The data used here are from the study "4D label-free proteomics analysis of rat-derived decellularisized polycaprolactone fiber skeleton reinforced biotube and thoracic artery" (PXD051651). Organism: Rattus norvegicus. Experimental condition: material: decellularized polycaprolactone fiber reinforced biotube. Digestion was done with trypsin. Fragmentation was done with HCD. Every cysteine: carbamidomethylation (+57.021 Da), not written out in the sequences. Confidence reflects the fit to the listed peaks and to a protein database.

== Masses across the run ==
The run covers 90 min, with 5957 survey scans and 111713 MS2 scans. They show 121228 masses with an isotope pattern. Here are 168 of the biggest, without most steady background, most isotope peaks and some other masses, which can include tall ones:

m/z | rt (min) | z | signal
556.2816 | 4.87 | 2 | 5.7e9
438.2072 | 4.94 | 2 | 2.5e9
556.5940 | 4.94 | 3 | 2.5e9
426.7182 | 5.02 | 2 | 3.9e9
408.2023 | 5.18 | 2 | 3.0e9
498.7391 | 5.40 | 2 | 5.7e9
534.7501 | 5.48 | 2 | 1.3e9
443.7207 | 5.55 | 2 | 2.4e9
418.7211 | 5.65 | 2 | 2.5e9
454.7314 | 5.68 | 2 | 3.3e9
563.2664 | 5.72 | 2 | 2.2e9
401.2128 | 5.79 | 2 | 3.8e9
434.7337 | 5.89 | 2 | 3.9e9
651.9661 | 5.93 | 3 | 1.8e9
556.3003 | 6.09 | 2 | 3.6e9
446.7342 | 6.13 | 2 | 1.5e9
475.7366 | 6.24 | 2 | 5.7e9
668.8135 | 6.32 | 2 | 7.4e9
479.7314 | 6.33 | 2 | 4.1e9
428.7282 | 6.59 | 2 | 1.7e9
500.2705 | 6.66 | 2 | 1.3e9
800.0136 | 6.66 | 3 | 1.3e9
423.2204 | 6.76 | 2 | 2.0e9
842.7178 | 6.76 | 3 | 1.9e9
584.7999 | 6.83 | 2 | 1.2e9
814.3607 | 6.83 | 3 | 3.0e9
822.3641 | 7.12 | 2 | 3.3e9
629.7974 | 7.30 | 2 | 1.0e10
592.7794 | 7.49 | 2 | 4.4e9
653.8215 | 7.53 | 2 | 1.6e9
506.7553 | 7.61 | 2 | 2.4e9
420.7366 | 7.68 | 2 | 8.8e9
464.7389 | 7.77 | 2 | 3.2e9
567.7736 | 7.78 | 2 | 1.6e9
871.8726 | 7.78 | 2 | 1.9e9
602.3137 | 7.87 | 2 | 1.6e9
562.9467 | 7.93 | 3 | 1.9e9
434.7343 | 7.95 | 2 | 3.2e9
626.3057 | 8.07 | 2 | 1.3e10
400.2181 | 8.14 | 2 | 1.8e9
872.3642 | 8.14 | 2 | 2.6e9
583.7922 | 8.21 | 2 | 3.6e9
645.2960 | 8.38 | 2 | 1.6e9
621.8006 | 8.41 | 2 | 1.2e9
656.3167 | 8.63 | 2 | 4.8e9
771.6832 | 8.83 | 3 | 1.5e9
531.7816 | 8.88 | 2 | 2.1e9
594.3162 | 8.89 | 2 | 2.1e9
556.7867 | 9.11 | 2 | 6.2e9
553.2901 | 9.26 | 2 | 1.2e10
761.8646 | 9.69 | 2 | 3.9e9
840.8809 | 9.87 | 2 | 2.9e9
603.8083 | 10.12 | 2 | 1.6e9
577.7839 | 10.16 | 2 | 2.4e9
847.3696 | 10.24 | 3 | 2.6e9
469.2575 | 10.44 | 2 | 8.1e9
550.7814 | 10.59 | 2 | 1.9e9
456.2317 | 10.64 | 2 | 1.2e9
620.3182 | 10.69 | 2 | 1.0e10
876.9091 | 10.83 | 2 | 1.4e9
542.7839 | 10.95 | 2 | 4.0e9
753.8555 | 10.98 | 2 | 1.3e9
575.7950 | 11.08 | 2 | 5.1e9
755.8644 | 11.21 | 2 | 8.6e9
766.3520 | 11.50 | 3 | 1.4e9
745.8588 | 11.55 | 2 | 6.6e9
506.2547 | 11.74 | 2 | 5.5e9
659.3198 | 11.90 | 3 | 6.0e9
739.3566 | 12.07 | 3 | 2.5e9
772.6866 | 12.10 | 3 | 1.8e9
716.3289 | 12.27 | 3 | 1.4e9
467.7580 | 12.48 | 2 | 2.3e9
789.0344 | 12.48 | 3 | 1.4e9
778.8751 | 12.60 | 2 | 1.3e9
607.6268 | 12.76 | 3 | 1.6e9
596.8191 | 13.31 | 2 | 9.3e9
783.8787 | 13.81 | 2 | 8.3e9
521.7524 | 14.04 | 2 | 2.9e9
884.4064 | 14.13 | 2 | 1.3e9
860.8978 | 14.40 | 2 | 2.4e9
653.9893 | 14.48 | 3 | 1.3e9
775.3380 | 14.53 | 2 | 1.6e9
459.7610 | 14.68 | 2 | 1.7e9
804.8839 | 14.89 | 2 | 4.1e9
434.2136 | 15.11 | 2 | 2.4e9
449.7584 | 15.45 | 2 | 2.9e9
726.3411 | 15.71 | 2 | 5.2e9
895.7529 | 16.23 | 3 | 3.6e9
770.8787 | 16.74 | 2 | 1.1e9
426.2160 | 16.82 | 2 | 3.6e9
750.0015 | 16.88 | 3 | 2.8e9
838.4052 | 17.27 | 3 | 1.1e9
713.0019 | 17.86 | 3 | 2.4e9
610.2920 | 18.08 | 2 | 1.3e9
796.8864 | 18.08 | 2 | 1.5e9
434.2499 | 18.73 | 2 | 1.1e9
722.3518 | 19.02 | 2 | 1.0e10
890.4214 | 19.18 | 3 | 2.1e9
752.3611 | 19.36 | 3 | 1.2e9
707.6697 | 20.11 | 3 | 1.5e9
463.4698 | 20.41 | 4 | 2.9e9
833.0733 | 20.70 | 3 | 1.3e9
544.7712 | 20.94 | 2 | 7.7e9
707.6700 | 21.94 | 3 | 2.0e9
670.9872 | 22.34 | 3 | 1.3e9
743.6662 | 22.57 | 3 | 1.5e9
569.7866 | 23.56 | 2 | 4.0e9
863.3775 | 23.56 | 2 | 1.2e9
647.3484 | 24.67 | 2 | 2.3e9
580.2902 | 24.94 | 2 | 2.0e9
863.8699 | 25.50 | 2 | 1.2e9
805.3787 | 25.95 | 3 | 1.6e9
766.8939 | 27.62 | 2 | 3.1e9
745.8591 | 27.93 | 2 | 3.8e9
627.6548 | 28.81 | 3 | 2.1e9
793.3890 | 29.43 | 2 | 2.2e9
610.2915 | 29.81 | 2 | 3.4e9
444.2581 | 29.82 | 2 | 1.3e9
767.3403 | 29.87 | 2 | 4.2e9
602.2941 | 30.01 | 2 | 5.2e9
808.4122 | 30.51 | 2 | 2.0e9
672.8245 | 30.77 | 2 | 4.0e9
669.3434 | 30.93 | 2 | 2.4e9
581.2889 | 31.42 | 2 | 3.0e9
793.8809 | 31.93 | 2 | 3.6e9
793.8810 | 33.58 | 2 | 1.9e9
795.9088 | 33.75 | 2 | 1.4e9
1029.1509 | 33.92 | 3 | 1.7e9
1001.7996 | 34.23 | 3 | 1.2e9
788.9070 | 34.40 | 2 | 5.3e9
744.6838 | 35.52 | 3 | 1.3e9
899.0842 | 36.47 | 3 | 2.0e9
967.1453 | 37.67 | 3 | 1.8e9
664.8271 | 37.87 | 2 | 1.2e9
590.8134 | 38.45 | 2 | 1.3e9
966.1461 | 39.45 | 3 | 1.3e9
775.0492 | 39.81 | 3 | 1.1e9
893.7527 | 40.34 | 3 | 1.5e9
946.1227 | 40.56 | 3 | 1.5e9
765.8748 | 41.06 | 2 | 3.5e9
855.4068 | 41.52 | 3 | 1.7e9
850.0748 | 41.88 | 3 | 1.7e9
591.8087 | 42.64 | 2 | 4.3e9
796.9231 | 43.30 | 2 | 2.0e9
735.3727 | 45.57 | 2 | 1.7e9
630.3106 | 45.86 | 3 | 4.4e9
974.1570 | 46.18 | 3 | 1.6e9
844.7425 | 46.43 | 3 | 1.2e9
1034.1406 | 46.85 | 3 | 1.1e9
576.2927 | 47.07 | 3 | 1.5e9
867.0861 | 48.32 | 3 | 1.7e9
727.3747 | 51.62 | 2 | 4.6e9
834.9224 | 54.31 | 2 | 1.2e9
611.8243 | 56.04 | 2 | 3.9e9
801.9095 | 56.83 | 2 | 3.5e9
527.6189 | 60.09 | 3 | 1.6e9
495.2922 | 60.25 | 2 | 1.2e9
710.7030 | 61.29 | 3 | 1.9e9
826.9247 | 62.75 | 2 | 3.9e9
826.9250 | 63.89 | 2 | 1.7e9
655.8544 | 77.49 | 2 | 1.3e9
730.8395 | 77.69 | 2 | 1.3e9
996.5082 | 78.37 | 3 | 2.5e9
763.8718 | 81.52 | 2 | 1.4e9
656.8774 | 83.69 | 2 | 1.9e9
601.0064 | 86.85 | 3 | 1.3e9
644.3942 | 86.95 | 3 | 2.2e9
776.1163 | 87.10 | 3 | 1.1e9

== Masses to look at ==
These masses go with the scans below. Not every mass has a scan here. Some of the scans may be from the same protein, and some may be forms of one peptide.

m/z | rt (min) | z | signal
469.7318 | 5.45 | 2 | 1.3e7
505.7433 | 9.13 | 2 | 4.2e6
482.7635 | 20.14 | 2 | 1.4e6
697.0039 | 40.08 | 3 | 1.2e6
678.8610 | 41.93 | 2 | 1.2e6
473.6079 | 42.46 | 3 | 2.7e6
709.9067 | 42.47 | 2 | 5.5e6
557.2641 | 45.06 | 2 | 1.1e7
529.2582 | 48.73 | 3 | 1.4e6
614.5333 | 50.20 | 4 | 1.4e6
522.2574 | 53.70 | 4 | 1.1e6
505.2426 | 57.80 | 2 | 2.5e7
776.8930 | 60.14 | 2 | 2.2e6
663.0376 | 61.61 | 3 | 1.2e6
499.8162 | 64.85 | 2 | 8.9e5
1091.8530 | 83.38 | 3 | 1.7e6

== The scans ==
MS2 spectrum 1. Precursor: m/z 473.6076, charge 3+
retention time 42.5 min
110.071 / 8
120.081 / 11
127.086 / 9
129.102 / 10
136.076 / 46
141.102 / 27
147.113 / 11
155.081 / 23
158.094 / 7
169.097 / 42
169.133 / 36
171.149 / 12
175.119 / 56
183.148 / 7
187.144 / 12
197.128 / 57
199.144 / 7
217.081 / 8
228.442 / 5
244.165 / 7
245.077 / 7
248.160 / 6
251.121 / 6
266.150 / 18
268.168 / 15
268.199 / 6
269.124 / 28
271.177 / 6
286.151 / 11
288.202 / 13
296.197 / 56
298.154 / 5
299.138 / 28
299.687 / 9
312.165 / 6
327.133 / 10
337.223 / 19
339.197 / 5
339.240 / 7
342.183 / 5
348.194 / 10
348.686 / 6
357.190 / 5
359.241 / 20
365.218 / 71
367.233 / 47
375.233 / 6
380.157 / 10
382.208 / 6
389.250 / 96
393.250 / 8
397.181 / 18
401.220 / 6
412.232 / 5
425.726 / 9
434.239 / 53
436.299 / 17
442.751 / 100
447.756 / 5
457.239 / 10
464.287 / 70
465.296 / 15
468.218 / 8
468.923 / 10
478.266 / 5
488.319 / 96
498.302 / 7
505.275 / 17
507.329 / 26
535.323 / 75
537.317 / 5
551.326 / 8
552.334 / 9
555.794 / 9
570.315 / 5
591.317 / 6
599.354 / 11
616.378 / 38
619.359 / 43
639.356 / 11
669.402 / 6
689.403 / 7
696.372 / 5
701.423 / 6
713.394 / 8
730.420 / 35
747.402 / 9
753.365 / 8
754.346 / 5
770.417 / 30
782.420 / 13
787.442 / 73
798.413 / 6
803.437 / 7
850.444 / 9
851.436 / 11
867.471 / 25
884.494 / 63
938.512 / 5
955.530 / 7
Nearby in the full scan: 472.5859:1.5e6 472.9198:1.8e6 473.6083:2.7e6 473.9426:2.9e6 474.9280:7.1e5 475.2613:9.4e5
Peaks accounted for:
- 175.12: y1
- 288.20: y2
- 389.25: y3
- 488.32: y4
- 616.38: y5
- 730.42: y6
- 787.44: y7
- 884.49: y8
- 442.75: y8 2+
- 955.53: y9
- 478.27: y9 2+
- 169.10: b2
- 266.15: b3
- 365.22: b4
- 464.29: b5
- 535.32: b6
- 689.40: b8
- 803.44: b9
- 158.09: y1-NH3
- 271.18: y2-NH3
- 599.35: y5-NH3
- 299.69: y5-H2O 2+
- 713.39: y6-NH3
- 770.42: y7-NH3
- 867.47: y8-NH3
- 434.24: y8-NH3 2+
- 938.51: y9-NH3
- 141.10: a2
- 337.22: a4
- 507.33: a6
- 127.09: internal PG-CO
- 155.08: internal PG
- 169.13: internal PV-CO
- 171.15: internal VV-CO
- 197.13: internal PV
- 199.14: internal VV
- 269.12: internal PGN
- 296.20: internal PVV
- 367.23: internal APVV
- 397.18: internal PGNQ
Best match: PAPVVAPGNQVTLR
Assignment confidence: confident

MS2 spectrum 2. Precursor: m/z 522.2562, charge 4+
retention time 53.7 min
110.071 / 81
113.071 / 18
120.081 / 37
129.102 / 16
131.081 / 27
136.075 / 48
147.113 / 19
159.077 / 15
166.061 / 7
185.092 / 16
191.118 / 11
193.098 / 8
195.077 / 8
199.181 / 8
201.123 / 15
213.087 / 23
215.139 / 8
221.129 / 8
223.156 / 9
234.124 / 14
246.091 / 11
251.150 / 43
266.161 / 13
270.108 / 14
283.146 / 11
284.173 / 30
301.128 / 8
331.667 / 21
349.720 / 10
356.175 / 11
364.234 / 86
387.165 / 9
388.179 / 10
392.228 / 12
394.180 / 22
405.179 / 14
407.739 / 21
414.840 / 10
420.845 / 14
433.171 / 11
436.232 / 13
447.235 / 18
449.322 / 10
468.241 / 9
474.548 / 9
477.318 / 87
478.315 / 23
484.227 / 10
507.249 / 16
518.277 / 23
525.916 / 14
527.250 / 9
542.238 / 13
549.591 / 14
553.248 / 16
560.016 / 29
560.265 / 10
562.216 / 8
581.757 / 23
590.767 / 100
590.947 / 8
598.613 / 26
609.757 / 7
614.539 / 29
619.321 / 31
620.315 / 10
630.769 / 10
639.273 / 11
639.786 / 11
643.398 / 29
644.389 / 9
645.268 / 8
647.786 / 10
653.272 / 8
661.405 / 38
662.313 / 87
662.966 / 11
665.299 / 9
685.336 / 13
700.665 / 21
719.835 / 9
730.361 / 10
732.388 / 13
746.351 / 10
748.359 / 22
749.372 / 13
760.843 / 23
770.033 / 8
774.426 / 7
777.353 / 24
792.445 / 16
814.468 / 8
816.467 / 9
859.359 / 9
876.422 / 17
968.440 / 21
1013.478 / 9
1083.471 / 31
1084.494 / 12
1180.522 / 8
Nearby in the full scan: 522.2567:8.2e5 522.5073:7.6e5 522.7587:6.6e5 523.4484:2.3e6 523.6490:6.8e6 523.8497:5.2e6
Peaks accounted for:
- 147.11: y1
- 284.17: y2
- 447.24: y3
- 518.28: y4
- 619.32: y5
- 748.36: y6
- 968.44: y8
- 1083.47: y9
- 542.24: y9 2+
- 1180.52: y10
- 590.77: y10 2+
- 394.18: y10 3+
- 647.79: y11 2+
- 251.15: b2
- 364.23: b3
- 477.32: b4
- 661.41: b6
- 792.45: b7
- 129.10: y1-H2O
- 266.16: y2-H2O
- 730.36: y6-H2O
- 581.76: y10-H2O 2+
- 639.27: y11-NH3 2+
- 643.40: b6-H2O
- 774.43: b7-H2O
- 223.16: a2
- 449.32: a4
- 185.09: internal PS
- 213.09: internal PD
- 246.09: internal MN
- 270.11: internal PDG
- 301.13: internal YH
- 433.17: internal PDGY
- 562.22: internal PDGYE
- 110.07: immonium H
- 136.08: immonium Y
Best match: IHLLPSMNPDGYETAYHK
Assignment confidence: confident

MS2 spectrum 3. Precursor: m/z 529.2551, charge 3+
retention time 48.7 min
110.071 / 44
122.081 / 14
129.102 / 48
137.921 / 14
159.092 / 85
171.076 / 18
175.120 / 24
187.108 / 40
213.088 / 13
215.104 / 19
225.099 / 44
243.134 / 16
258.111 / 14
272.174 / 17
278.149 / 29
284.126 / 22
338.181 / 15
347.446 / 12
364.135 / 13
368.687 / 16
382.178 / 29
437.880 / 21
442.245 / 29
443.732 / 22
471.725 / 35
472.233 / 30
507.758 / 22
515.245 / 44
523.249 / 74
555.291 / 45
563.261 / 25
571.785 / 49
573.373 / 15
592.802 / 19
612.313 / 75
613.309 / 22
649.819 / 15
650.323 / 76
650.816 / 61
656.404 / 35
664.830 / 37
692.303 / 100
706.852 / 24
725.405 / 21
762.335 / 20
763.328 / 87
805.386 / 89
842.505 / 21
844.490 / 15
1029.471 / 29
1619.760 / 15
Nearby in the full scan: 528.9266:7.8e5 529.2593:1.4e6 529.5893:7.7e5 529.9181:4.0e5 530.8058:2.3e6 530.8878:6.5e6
Peaks accounted for:
- 175.12: y1
- 563.26: y4
- 692.30: y5
- 805.39: y6
- 471.73: y7 2+
- 1029.47: y8
- 515.25: y8 2+
- 571.79: y9 2+
- 664.83: y10 2+
- 258.11: b2
- 382.18: b6-H2O 2+
- 523.25: prec-H2O 3+
- 338.18: internal ISH
- 110.07: immonium H
- 159.09: immonium W
Best match: QEWISHIEECVR
Assignment confidence: fairly confident

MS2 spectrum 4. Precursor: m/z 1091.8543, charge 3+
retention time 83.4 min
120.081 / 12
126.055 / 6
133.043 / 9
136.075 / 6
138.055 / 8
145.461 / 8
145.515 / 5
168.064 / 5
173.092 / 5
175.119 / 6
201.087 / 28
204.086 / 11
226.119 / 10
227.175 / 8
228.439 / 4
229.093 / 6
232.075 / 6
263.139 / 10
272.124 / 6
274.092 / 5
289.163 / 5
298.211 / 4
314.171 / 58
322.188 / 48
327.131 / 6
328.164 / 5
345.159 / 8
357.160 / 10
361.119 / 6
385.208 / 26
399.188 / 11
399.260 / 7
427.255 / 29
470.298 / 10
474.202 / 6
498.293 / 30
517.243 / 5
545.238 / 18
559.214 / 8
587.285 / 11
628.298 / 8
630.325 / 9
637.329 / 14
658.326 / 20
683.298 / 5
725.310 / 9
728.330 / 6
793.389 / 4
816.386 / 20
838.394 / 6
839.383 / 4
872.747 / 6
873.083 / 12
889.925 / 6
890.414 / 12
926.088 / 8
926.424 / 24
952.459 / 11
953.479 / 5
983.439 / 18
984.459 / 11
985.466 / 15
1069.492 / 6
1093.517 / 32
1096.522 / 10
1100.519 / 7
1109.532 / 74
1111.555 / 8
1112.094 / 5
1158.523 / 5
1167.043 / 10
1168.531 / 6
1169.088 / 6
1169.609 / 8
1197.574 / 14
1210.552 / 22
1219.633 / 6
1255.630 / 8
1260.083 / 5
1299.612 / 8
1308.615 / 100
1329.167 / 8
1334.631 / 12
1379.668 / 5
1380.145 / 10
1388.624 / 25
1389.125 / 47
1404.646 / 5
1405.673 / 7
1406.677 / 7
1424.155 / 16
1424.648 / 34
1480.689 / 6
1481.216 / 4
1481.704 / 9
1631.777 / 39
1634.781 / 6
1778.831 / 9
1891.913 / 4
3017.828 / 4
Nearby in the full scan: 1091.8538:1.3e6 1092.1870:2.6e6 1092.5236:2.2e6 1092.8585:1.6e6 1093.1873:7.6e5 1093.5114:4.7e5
Peaks accounted for:
- 175.12: y1
- 322.19: y2
- 637.33: y5
- 839.38: y7
- 926.42: y8
- 983.44: y9
- 1096.52: y10
- 1197.57: y11
- 1334.63: y12
- 1405.67: y13
- 1631.78: y15
- 816.39: y15 2+
- 1778.83: y16
- 889.93: y16 2+
- 1891.91: y17
- 1109.53: y20 2+
- 1167.04: y21 2+
- 1210.55: y22 2+
- 1260.08: y23 2+
- 1308.62: y24 2+
- 1388.62: y25 2+
- 1424.16: y26 2+
- 1480.69: y27 2+
- 201.09: b2
- 314.17: b3
- 427.26: b4
- 498.29: b5
- 658.33: b6
- 1100.52: y20-H2O 2+
- 1158.52: y21-NH3 2+
- 1299.61: y24-H2O 2+
- 173.09: a2
- 399.26: a4
- 470.30: a5
- 630.33: a6
- 227.18: internal IL
- 232.08: internal AC
- 298.21: internal ILA
- 327.13: internal DPN
- 345.16: internal LAC
- 357.16: internal CPV
- 399.19: internal PVSD
- 587.29: internal PNDLF
- 120.08: immonium F
- 133.04: immonium C(cam)
- 1389.13: y25 2+ iso1
- 1406.68: y13 iso1
- 1424.65: y26 2+ iso1
Best match: AEILACPVSDPNDLFPEAHTLGSSDSLDFR
Assignment confidence: confident

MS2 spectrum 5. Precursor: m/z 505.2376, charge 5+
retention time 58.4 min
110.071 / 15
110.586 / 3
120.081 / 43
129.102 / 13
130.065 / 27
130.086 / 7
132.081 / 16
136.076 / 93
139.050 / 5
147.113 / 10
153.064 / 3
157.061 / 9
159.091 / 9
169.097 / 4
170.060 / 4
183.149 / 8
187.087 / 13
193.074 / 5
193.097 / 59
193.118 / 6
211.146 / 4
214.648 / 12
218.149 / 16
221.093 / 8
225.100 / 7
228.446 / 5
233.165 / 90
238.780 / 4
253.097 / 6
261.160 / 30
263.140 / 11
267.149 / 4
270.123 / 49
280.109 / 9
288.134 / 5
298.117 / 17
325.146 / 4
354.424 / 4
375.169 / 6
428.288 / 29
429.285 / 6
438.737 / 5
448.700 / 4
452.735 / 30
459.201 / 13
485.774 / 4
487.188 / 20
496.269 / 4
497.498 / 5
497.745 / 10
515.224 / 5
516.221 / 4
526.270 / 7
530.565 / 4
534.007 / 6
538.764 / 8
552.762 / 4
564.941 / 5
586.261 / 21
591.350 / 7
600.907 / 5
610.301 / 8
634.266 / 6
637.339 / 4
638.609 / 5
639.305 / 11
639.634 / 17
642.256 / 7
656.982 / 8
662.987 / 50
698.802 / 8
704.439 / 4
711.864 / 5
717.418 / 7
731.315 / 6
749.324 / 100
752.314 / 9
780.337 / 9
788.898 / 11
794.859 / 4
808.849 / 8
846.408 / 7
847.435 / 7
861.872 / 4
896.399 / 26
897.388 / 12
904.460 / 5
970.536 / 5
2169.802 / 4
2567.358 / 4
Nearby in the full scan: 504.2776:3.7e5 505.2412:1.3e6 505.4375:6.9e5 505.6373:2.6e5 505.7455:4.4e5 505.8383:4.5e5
Peaks accounted for:
- 147.11: y1
- 218.15: y2
- 428.29: y4
- 214.65: y4 2+
- 591.35: y5
- 704.44: y6
- 970.54: y8
- 485.77: y8 2+
- 711.86: y11 2+
- 788.90: y13 2+
- 526.27: y13 3+
- 846.41: y14 2+
- 610.30: y15 3+
- 639.31: y16 3+
- 662.99: y17 3+
- 731.32: b18 3+
- 129.10: y1-H2O
- 130.09: y1-NH3
- 298.12: b2-H2O
- 288.13: a2
- 459.20: internal YASH
- 110.07: immonium H
- 136.08: immonium Y
- 159.09: immonium W
Best match: EWGYASHN[Deamidated]GPEHWHELYPIAK
Assignment confidence: fairly confident

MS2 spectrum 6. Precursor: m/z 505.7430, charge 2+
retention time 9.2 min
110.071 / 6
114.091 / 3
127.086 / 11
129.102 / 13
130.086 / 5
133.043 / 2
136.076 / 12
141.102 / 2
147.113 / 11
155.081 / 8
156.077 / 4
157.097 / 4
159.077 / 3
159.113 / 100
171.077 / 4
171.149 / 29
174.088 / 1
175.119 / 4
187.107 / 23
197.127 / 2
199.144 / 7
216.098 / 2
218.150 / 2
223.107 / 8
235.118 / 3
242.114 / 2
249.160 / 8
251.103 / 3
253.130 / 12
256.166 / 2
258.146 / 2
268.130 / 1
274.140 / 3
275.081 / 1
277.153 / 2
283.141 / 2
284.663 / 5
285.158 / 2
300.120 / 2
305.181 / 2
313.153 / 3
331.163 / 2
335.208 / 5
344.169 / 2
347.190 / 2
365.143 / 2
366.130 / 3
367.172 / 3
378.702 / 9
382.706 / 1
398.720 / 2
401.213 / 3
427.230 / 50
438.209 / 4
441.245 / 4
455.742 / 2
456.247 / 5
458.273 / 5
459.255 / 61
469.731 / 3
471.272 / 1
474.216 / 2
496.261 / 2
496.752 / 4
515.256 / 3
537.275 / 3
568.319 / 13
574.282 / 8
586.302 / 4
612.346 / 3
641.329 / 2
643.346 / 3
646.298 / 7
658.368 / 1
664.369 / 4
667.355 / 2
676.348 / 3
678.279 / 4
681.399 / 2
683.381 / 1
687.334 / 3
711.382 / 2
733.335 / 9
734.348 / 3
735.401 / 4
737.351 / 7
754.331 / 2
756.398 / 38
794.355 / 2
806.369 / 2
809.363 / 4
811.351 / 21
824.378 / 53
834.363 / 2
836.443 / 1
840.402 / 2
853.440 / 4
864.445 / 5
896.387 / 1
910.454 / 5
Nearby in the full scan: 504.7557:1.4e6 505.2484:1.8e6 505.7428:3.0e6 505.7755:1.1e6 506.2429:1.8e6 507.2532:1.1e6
Peaks accounted for:
- 147.11: y1
- 218.15: y2
- 305.18: y3
- 459.26: y5
- 574.28: y6
- 737.35: y7
- 824.38: y8
- 187.11: b2
- 274.14: b3
- 129.10: y1-H2O
- 130.09: y1-NH3
- 441.25: y5-H2O
- 806.37: y8-H2O
- 159.11: a2
- 127.09: internal PG-CO
- 155.08: internal PG
- 159.08: internal SA
- 216.10: internal GSA
- 223.11: internal SY-CO
- 242.11: internal PGS
- 251.10: internal SY
- 313.15: internal PGSA
- 366.13: internal SYD
- 136.08: immonium Y
Best match: SVSYDPGSAK
Assignment confidence: confident

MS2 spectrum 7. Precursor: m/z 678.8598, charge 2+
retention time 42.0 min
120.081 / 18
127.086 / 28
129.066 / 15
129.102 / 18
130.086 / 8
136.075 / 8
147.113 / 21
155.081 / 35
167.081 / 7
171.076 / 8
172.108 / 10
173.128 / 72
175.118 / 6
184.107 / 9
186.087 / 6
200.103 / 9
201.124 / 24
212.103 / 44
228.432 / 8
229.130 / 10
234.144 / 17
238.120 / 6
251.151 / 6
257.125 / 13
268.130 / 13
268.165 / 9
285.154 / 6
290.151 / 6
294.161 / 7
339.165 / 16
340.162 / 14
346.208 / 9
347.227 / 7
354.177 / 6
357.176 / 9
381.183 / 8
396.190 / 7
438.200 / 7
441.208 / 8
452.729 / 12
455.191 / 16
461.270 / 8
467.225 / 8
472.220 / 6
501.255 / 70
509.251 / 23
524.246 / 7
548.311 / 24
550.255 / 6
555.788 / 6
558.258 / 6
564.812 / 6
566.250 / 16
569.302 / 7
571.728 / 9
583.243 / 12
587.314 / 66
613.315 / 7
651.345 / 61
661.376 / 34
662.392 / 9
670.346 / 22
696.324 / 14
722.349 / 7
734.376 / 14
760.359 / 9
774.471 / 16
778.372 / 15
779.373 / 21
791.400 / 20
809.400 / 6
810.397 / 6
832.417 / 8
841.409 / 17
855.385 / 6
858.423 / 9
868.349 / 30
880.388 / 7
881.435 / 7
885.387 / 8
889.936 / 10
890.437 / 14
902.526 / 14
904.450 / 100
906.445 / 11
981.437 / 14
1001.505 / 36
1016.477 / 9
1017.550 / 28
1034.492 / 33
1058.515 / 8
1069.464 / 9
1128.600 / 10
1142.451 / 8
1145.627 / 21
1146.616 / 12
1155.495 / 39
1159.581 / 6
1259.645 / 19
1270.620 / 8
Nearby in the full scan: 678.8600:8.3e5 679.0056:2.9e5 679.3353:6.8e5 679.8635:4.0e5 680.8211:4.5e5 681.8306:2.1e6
Peaks accounted for:
- 147.11: y1
- 234.14: y2
- 347.23: y3
- 461.27: y4
- 548.31: y5
- 661.38: y6
- 774.47: y7
- 902.53: y8
- 1017.55: y9
- 1145.63: y10
- 1259.65: y11
- 212.10: b2
- 340.16: b3
- 455.19: b4
- 583.24: b5
- 696.32: b6
- 809.40: b7
- 129.10: y1-H2O
- 130.09: y1-NH3
- 1128.60: y10-NH3
- 791.40: b7-H2O
- 184.11: a2
- 670.35: prec-NH3 2+
- 357.18: internal DQI
- 810.40: b7 iso1
Best match: PNQDQILSNLSK
Assignment confidence: confident

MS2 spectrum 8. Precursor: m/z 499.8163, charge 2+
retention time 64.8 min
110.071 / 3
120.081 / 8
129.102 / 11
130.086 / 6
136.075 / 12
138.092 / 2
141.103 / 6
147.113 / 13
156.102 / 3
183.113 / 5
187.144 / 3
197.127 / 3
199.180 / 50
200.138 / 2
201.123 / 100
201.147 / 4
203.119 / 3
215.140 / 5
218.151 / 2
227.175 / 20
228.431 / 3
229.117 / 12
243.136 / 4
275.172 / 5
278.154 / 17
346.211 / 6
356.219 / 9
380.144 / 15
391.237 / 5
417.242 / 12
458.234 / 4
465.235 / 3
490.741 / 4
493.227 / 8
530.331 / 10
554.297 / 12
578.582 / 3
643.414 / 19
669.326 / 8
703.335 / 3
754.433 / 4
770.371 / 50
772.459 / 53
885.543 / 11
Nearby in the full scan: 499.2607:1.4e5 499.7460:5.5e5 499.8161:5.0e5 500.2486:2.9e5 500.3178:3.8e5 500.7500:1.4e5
Peaks accounted for:
- 147.11: y1
- 218.15: y2
- 275.17: y3
- 346.21: y4
- 417.24: y5
- 530.33: y6
- 643.41: y7
- 772.46: y8
- 885.54: y9
- 227.18: b2
- 356.22: b3
- 129.10: y1-H2O
- 130.09: y1-NH3
- 200.14: y2-H2O
- 201.12: y2-NH3
- 199.18: a2
- 215.14: internal LE-CO
- 243.14: internal LE
Best match: LLELLAAGAK
Assignment confidence: confident

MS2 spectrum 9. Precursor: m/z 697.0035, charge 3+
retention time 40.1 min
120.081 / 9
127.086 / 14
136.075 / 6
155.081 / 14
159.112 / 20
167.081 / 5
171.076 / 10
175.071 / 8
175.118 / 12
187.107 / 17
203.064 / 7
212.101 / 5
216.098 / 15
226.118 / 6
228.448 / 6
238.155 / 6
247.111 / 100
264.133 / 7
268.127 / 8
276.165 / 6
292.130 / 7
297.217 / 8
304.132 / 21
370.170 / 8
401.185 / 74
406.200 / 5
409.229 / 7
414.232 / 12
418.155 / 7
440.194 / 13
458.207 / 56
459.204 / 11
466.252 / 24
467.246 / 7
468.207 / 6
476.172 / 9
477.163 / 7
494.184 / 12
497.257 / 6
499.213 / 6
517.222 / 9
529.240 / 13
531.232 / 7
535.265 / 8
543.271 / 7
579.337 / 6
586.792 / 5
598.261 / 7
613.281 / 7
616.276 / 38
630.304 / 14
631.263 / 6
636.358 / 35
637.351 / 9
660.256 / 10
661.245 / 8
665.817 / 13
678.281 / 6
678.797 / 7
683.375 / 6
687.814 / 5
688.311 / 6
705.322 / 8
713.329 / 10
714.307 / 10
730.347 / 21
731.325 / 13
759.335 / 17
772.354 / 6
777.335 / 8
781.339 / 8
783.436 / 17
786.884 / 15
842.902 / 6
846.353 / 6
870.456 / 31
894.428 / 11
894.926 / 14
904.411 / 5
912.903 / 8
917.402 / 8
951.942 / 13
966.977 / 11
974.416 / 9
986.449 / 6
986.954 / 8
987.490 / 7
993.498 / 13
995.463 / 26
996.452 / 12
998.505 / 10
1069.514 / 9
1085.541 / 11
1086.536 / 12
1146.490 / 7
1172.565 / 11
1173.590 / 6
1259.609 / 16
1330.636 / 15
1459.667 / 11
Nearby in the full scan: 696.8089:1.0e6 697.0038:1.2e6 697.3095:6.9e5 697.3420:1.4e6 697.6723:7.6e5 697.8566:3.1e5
Peaks accounted for:
- 175.12: y1
- 409.23: y3
- 466.25: y4
- 579.34: y5
- 636.36: y6
- 783.44: y7
- 870.46: y8
- 998.51: y9
- 1085.54: y10
- 543.27: y10 2+
- 1172.57: y11
- 586.79: y11 2+
- 1259.61: y12
- 1330.64: y13
- 665.82: y13 2+
- 1459.67: y14
- 730.35: y14 2+
- 786.88: y15 2+
- 894.43: y17 2+
- 951.94: y18 2+
- 995.46: y19 2+
- 187.11: b2
- 517.22: b5
- 630.30: b6
- 759.34: b7
- 917.40: b9
- 986.95: y19-NH3 2+
- 499.21: b5-H2O
- 613.28: b6-NH3
- 986.45: b10-H2O
- 159.11: a2
- 292.13: internal SFG
- 418.16: internal SDSQ
- 120.08: immonium F
- 894.93: y17 2+ iso1
- 1086.54: y10 iso1
Best match: VSDSQLEASSSQSFGLGPHR
Assignment confidence: confident

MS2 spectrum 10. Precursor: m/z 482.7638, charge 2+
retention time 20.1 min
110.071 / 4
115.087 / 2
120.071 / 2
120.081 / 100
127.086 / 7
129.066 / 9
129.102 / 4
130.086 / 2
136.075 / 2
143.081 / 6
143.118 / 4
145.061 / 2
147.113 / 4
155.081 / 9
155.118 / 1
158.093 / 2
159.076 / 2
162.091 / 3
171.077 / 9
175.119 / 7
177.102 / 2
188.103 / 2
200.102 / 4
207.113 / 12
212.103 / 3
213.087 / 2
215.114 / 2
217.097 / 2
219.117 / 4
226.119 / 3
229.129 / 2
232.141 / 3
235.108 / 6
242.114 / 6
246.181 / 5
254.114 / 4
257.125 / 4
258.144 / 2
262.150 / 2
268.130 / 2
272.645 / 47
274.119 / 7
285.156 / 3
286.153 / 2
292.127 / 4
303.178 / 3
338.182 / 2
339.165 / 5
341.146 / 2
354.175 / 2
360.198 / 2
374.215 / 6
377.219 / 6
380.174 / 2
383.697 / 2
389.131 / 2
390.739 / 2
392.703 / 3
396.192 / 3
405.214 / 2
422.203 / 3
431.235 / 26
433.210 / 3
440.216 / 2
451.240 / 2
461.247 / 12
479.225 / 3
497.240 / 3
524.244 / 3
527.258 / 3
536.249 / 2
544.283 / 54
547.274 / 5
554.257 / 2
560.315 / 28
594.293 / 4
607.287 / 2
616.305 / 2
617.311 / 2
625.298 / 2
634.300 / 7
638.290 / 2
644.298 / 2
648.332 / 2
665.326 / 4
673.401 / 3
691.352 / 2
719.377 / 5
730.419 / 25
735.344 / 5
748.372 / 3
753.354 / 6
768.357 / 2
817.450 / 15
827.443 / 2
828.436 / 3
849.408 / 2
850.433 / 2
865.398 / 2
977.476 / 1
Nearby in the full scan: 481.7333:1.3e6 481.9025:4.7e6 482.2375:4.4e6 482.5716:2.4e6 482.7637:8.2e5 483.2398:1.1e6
Peaks accounted for:
- 175.12: y1
- 232.14: y2
- 360.20: y3
- 461.25: y4
- 560.32: y5
- 673.40: y6
- 730.42: y7
- 817.45: y8
- 235.11: b2
- 292.13: b3
- 405.21: b4
- 158.09: y1-NH3
- 215.11: y2-NH3
- 217.10: b2-H2O
- 274.12: b3-H2O
- 207.11: a2
- 377.22: a4
- 258.14: internal SGI
- 120.08: immonium F
Best match: FSGIVTQGR
Assignment confidence: confident

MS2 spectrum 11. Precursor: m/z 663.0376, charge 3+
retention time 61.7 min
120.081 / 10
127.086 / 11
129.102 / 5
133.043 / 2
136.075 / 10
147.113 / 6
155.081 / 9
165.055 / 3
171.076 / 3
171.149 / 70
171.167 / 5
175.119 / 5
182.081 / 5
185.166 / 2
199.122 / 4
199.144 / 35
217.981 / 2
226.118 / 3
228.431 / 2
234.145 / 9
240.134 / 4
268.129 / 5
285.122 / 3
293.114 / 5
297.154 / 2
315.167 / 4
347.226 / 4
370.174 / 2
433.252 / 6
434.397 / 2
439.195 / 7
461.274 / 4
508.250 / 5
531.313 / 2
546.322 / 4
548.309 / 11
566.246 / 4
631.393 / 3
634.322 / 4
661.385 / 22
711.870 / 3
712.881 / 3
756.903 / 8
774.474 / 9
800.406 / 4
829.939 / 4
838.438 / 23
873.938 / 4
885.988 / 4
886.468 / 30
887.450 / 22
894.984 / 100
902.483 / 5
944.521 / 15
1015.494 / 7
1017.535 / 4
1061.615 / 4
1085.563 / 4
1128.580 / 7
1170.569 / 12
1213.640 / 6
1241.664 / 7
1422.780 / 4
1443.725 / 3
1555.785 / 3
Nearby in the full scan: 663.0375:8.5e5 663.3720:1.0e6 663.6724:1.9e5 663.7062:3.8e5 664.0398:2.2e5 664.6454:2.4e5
Against scan 7, this peptide measures about 630.39 Da heavier. Shared peaks include that scan's y1, y2, y3, y4, y5, y6 and y7. Moved by the same mass: that scan's b4 to 1085.56 (b9 here), b5 to 1213.64 (b10 here).
Peaks accounted for:
- 147.11: y1
- 234.15: y2
- 347.23: y3
- 461.27: y4
- 548.31: y5
- 661.39: y6
- 774.47: y7
- 756.90: y13 2+
- 838.44: y14 2+
- 894.98: y15 2+
- 944.52: y16 2+
- 199.14: b2
- 631.39: b5
- 1085.56: b9
- 1213.64: b10
- 129.10: y1-H2O
- 1128.58: y10-NH3
- 1241.66: y11-H2O
- 829.94: y14-NH3 2+
- 885.99: y15-H2O 2+
- 886.47: y15-NH3 2+
- 1422.78: b12-NH3
- 171.15: a2
- 297.15: internal LSN-H2O
- 315.17: internal LSN
- 433.25: internal LYR
- 136.08: immonium Y
Best match: VVLYRPNQDQILSNLSK
Assignment confidence: confident

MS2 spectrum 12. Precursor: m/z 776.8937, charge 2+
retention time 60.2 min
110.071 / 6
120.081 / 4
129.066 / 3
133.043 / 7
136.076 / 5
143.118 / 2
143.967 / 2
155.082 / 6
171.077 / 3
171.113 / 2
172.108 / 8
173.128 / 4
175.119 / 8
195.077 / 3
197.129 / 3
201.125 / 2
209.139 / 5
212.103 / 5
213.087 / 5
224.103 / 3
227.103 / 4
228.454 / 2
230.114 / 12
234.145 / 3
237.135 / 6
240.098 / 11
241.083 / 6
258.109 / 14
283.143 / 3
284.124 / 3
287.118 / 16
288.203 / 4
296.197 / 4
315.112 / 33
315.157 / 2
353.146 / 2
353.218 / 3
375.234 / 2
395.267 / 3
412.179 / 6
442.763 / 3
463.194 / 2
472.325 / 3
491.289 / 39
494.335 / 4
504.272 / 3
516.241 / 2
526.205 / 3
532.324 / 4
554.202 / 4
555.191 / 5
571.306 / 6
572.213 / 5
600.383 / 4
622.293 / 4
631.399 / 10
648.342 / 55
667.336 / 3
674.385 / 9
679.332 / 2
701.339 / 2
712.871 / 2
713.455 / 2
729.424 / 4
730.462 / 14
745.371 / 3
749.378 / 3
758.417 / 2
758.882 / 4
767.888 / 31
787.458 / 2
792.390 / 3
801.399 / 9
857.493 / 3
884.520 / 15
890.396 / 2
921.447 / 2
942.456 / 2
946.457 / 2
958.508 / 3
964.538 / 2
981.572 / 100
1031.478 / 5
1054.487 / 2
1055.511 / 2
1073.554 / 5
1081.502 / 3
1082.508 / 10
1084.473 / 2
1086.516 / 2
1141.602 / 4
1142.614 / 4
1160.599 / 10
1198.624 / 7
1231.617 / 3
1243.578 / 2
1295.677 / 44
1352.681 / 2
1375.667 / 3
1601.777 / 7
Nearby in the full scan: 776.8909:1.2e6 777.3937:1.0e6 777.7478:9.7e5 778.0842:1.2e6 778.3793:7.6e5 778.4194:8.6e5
Peaks accounted for:
- 175.12: y1
- 288.20: y2
- 375.23: y3
- 504.27: y4
- 674.39: y6
- 884.52: y8
- 442.76: y8 2+
- 981.57: y9
- 491.29: y9 2+
- 1141.60: y10
- 571.31: y10 2+
- 1198.62: y11
- 1295.68: y12
- 648.34: y12 2+
- 258.11: b2
- 412.18: b4
- 572.21: b5
- 964.54: y9-NH3
- 240.10: b2-H2O
- 241.08: b2-NH3
- 554.20: b5-H2O
- 555.19: b5-NH3
- 230.11: a2
- 767.89: prec-H2O 2+
- 143.12: internal LG-CO
- 155.08: internal PG
- 171.11: internal LG
- 173.13: internal SL-CO
- 201.13: internal SL
- 227.10: internal EP
- 284.12: internal EPG
- 315.11: internal PGC
- 133.04: immonium C(cam)
- 1142.61: y10 iso1
Best match: QEPGCPPLGLESLR
Assignment confidence: confident

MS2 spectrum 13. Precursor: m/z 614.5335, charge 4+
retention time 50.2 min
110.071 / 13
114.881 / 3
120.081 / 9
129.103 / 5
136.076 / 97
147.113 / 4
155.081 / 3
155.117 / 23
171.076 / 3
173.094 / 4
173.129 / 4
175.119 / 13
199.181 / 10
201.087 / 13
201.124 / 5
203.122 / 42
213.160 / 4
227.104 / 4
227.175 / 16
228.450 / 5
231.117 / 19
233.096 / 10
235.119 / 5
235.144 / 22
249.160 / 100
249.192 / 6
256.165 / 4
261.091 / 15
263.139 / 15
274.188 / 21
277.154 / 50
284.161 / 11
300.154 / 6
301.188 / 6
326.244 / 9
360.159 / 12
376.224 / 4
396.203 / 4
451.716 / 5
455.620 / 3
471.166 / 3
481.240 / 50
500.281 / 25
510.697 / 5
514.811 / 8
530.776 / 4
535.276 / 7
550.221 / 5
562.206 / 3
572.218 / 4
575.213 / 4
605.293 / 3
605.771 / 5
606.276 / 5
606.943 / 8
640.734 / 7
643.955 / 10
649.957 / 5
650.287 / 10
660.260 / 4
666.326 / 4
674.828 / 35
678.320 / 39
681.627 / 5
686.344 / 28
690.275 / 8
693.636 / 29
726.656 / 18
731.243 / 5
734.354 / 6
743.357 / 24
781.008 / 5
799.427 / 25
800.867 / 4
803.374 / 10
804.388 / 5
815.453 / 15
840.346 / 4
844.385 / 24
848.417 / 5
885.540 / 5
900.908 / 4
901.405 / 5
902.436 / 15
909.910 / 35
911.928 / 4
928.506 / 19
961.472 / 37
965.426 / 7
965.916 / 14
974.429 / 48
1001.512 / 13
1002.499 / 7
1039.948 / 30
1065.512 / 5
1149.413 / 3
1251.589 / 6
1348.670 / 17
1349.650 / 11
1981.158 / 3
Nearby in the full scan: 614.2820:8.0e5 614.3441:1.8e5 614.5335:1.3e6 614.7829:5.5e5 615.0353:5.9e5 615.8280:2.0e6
Peaks accounted for:
- 175.12: y1
- 274.19: y2
- 500.28: y4
- 686.34: y6
- 799.43: y7
- 1251.59: y11
- 674.83: y12 2+
- 743.36: y13 2+
- 800.87: y14 2+
- 844.39: y15 2+
- 909.91: y16 2+
- 606.94: y16 3+
- 974.43: y17 2+
- 649.96: y17 3+
- 1039.95: y18 2+
- 693.64: y18 3+
- 726.66: y19 3+
- 781.01: y20 3+
- 277.15: b2
- 376.22: b3
- 734.35: y13-H2O 2+
- 900.91: y16-H2O 2+
- 901.41: y16-NH3 2+
- 965.43: y17-H2O 2+
- 965.92: y17-NH3 2+
- 249.16: a2
- 155.08: internal PG
- 203.12: internal VM-CO
- 227.10: internal EP
- 231.12: internal VM
- 233.10: internal ME-CO
- 235.12: internal HP
- 235.14: internal YV-CO
- 261.09: internal ME
- 263.14: internal YV
- 300.15: internal ELG
- 360.16: internal VME
- 471.17: internal MSDH
- 110.07: immonium H
- 136.08: immonium Y
- 650.29: y17 3+ iso1
Best match: LYVMEMSDHPGEHELGEPEVR picked at isotope +1
Assignment confidence: confident

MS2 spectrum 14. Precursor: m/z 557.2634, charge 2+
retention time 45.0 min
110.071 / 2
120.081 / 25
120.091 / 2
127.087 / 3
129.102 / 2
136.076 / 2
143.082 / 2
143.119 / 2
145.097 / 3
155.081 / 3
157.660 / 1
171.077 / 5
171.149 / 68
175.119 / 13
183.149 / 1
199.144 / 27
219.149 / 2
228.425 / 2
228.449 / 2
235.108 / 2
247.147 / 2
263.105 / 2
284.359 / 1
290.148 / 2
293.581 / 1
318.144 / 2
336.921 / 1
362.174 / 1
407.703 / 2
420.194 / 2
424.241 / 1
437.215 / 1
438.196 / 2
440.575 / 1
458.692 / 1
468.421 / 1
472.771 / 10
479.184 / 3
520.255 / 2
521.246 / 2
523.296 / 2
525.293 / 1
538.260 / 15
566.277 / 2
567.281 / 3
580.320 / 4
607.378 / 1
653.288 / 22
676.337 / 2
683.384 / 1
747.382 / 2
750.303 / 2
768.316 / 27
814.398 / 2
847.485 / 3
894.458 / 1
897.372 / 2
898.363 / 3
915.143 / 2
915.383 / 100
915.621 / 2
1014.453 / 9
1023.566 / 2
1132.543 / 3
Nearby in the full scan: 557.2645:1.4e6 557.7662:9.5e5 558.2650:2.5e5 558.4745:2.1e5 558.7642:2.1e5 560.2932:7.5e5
Peaks accounted for:
- 175.12: y1
- 290.15: y2
- 437.22: y3
- 538.26: y4
- 653.29: y5
- 768.32: y6
- 915.38: y7
- 1014.45: y8
- 199.14: b2
- 520.26: y4-H2O
- 318.14: y5-H2O 2+
- 750.30: y6-H2O
- 897.37: y7-H2O
- 898.36: y7-NH3
- 171.15: a2
- 120.08: immonium F
Best match: VVFDDTFDR
Assignment confidence: confident

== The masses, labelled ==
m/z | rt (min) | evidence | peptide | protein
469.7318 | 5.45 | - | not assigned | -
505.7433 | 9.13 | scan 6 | SVSYDPGSAK | Ca3
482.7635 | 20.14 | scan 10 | FSGIVTQGR | Cpxm1
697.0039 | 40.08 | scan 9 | VSDSQLEASSSQSFGLGPHR | Cpxm1
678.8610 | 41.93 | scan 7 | PNQDQILSNLSK | Pcolce
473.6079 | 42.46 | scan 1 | PAPVVAPGNQVTLR | Pcolce
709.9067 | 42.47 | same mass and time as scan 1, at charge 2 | PAPVVAPGNQVTLR | Pcolce
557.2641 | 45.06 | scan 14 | VVFDDTFDR | Ca3
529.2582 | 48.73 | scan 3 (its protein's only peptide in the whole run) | QEWISHIEECVR | Plekhf1 (rests on one peptide)
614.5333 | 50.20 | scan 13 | LYVMEMSDHPGEHELGEPEVR picked at isotope +1 | Cpxm1
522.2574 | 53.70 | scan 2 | IHLLPSMNPDGYETAYHK | Cpxm1
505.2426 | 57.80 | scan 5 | EWGYASHN[Deamidated]GPEHWHELYPIAK | Ca3
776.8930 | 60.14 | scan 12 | QEPGCPPLGLESLR | Cpxm1
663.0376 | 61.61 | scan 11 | VVLYRPNQDQILSNLSK | Pcolce
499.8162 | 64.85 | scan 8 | LLELLAAGAK | Cpxm1
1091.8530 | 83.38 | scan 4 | AEILACPVSDPNDLFPEAHTLGSSDSLDFR | Cpxm1

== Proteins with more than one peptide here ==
- Scans 1, 7 and 11: 3 peptides of Procollagen C-endopeptidase enhancer 1 (Pcolce, O08628). These scans cover residues 116-129 and 441-457 of its 468 residues.
- Scans 2, 4, 8, 9, 10, 12 and 13: 7 peptides of Carboxypeptidase X (M14 family), member 1 (Cpxm1, D3ZW78). These scans cover residues 209-242, 282-290, 366-395, 431-451, 494-511 and 810-819 of its 835 residues.
- Scans 5, 6 and 14: 3 peptides of Carbonic anhydrase 3 (Ca3, P14141). These scans cover residues 4-24, 48-57 and 68-76 of its 260 residues.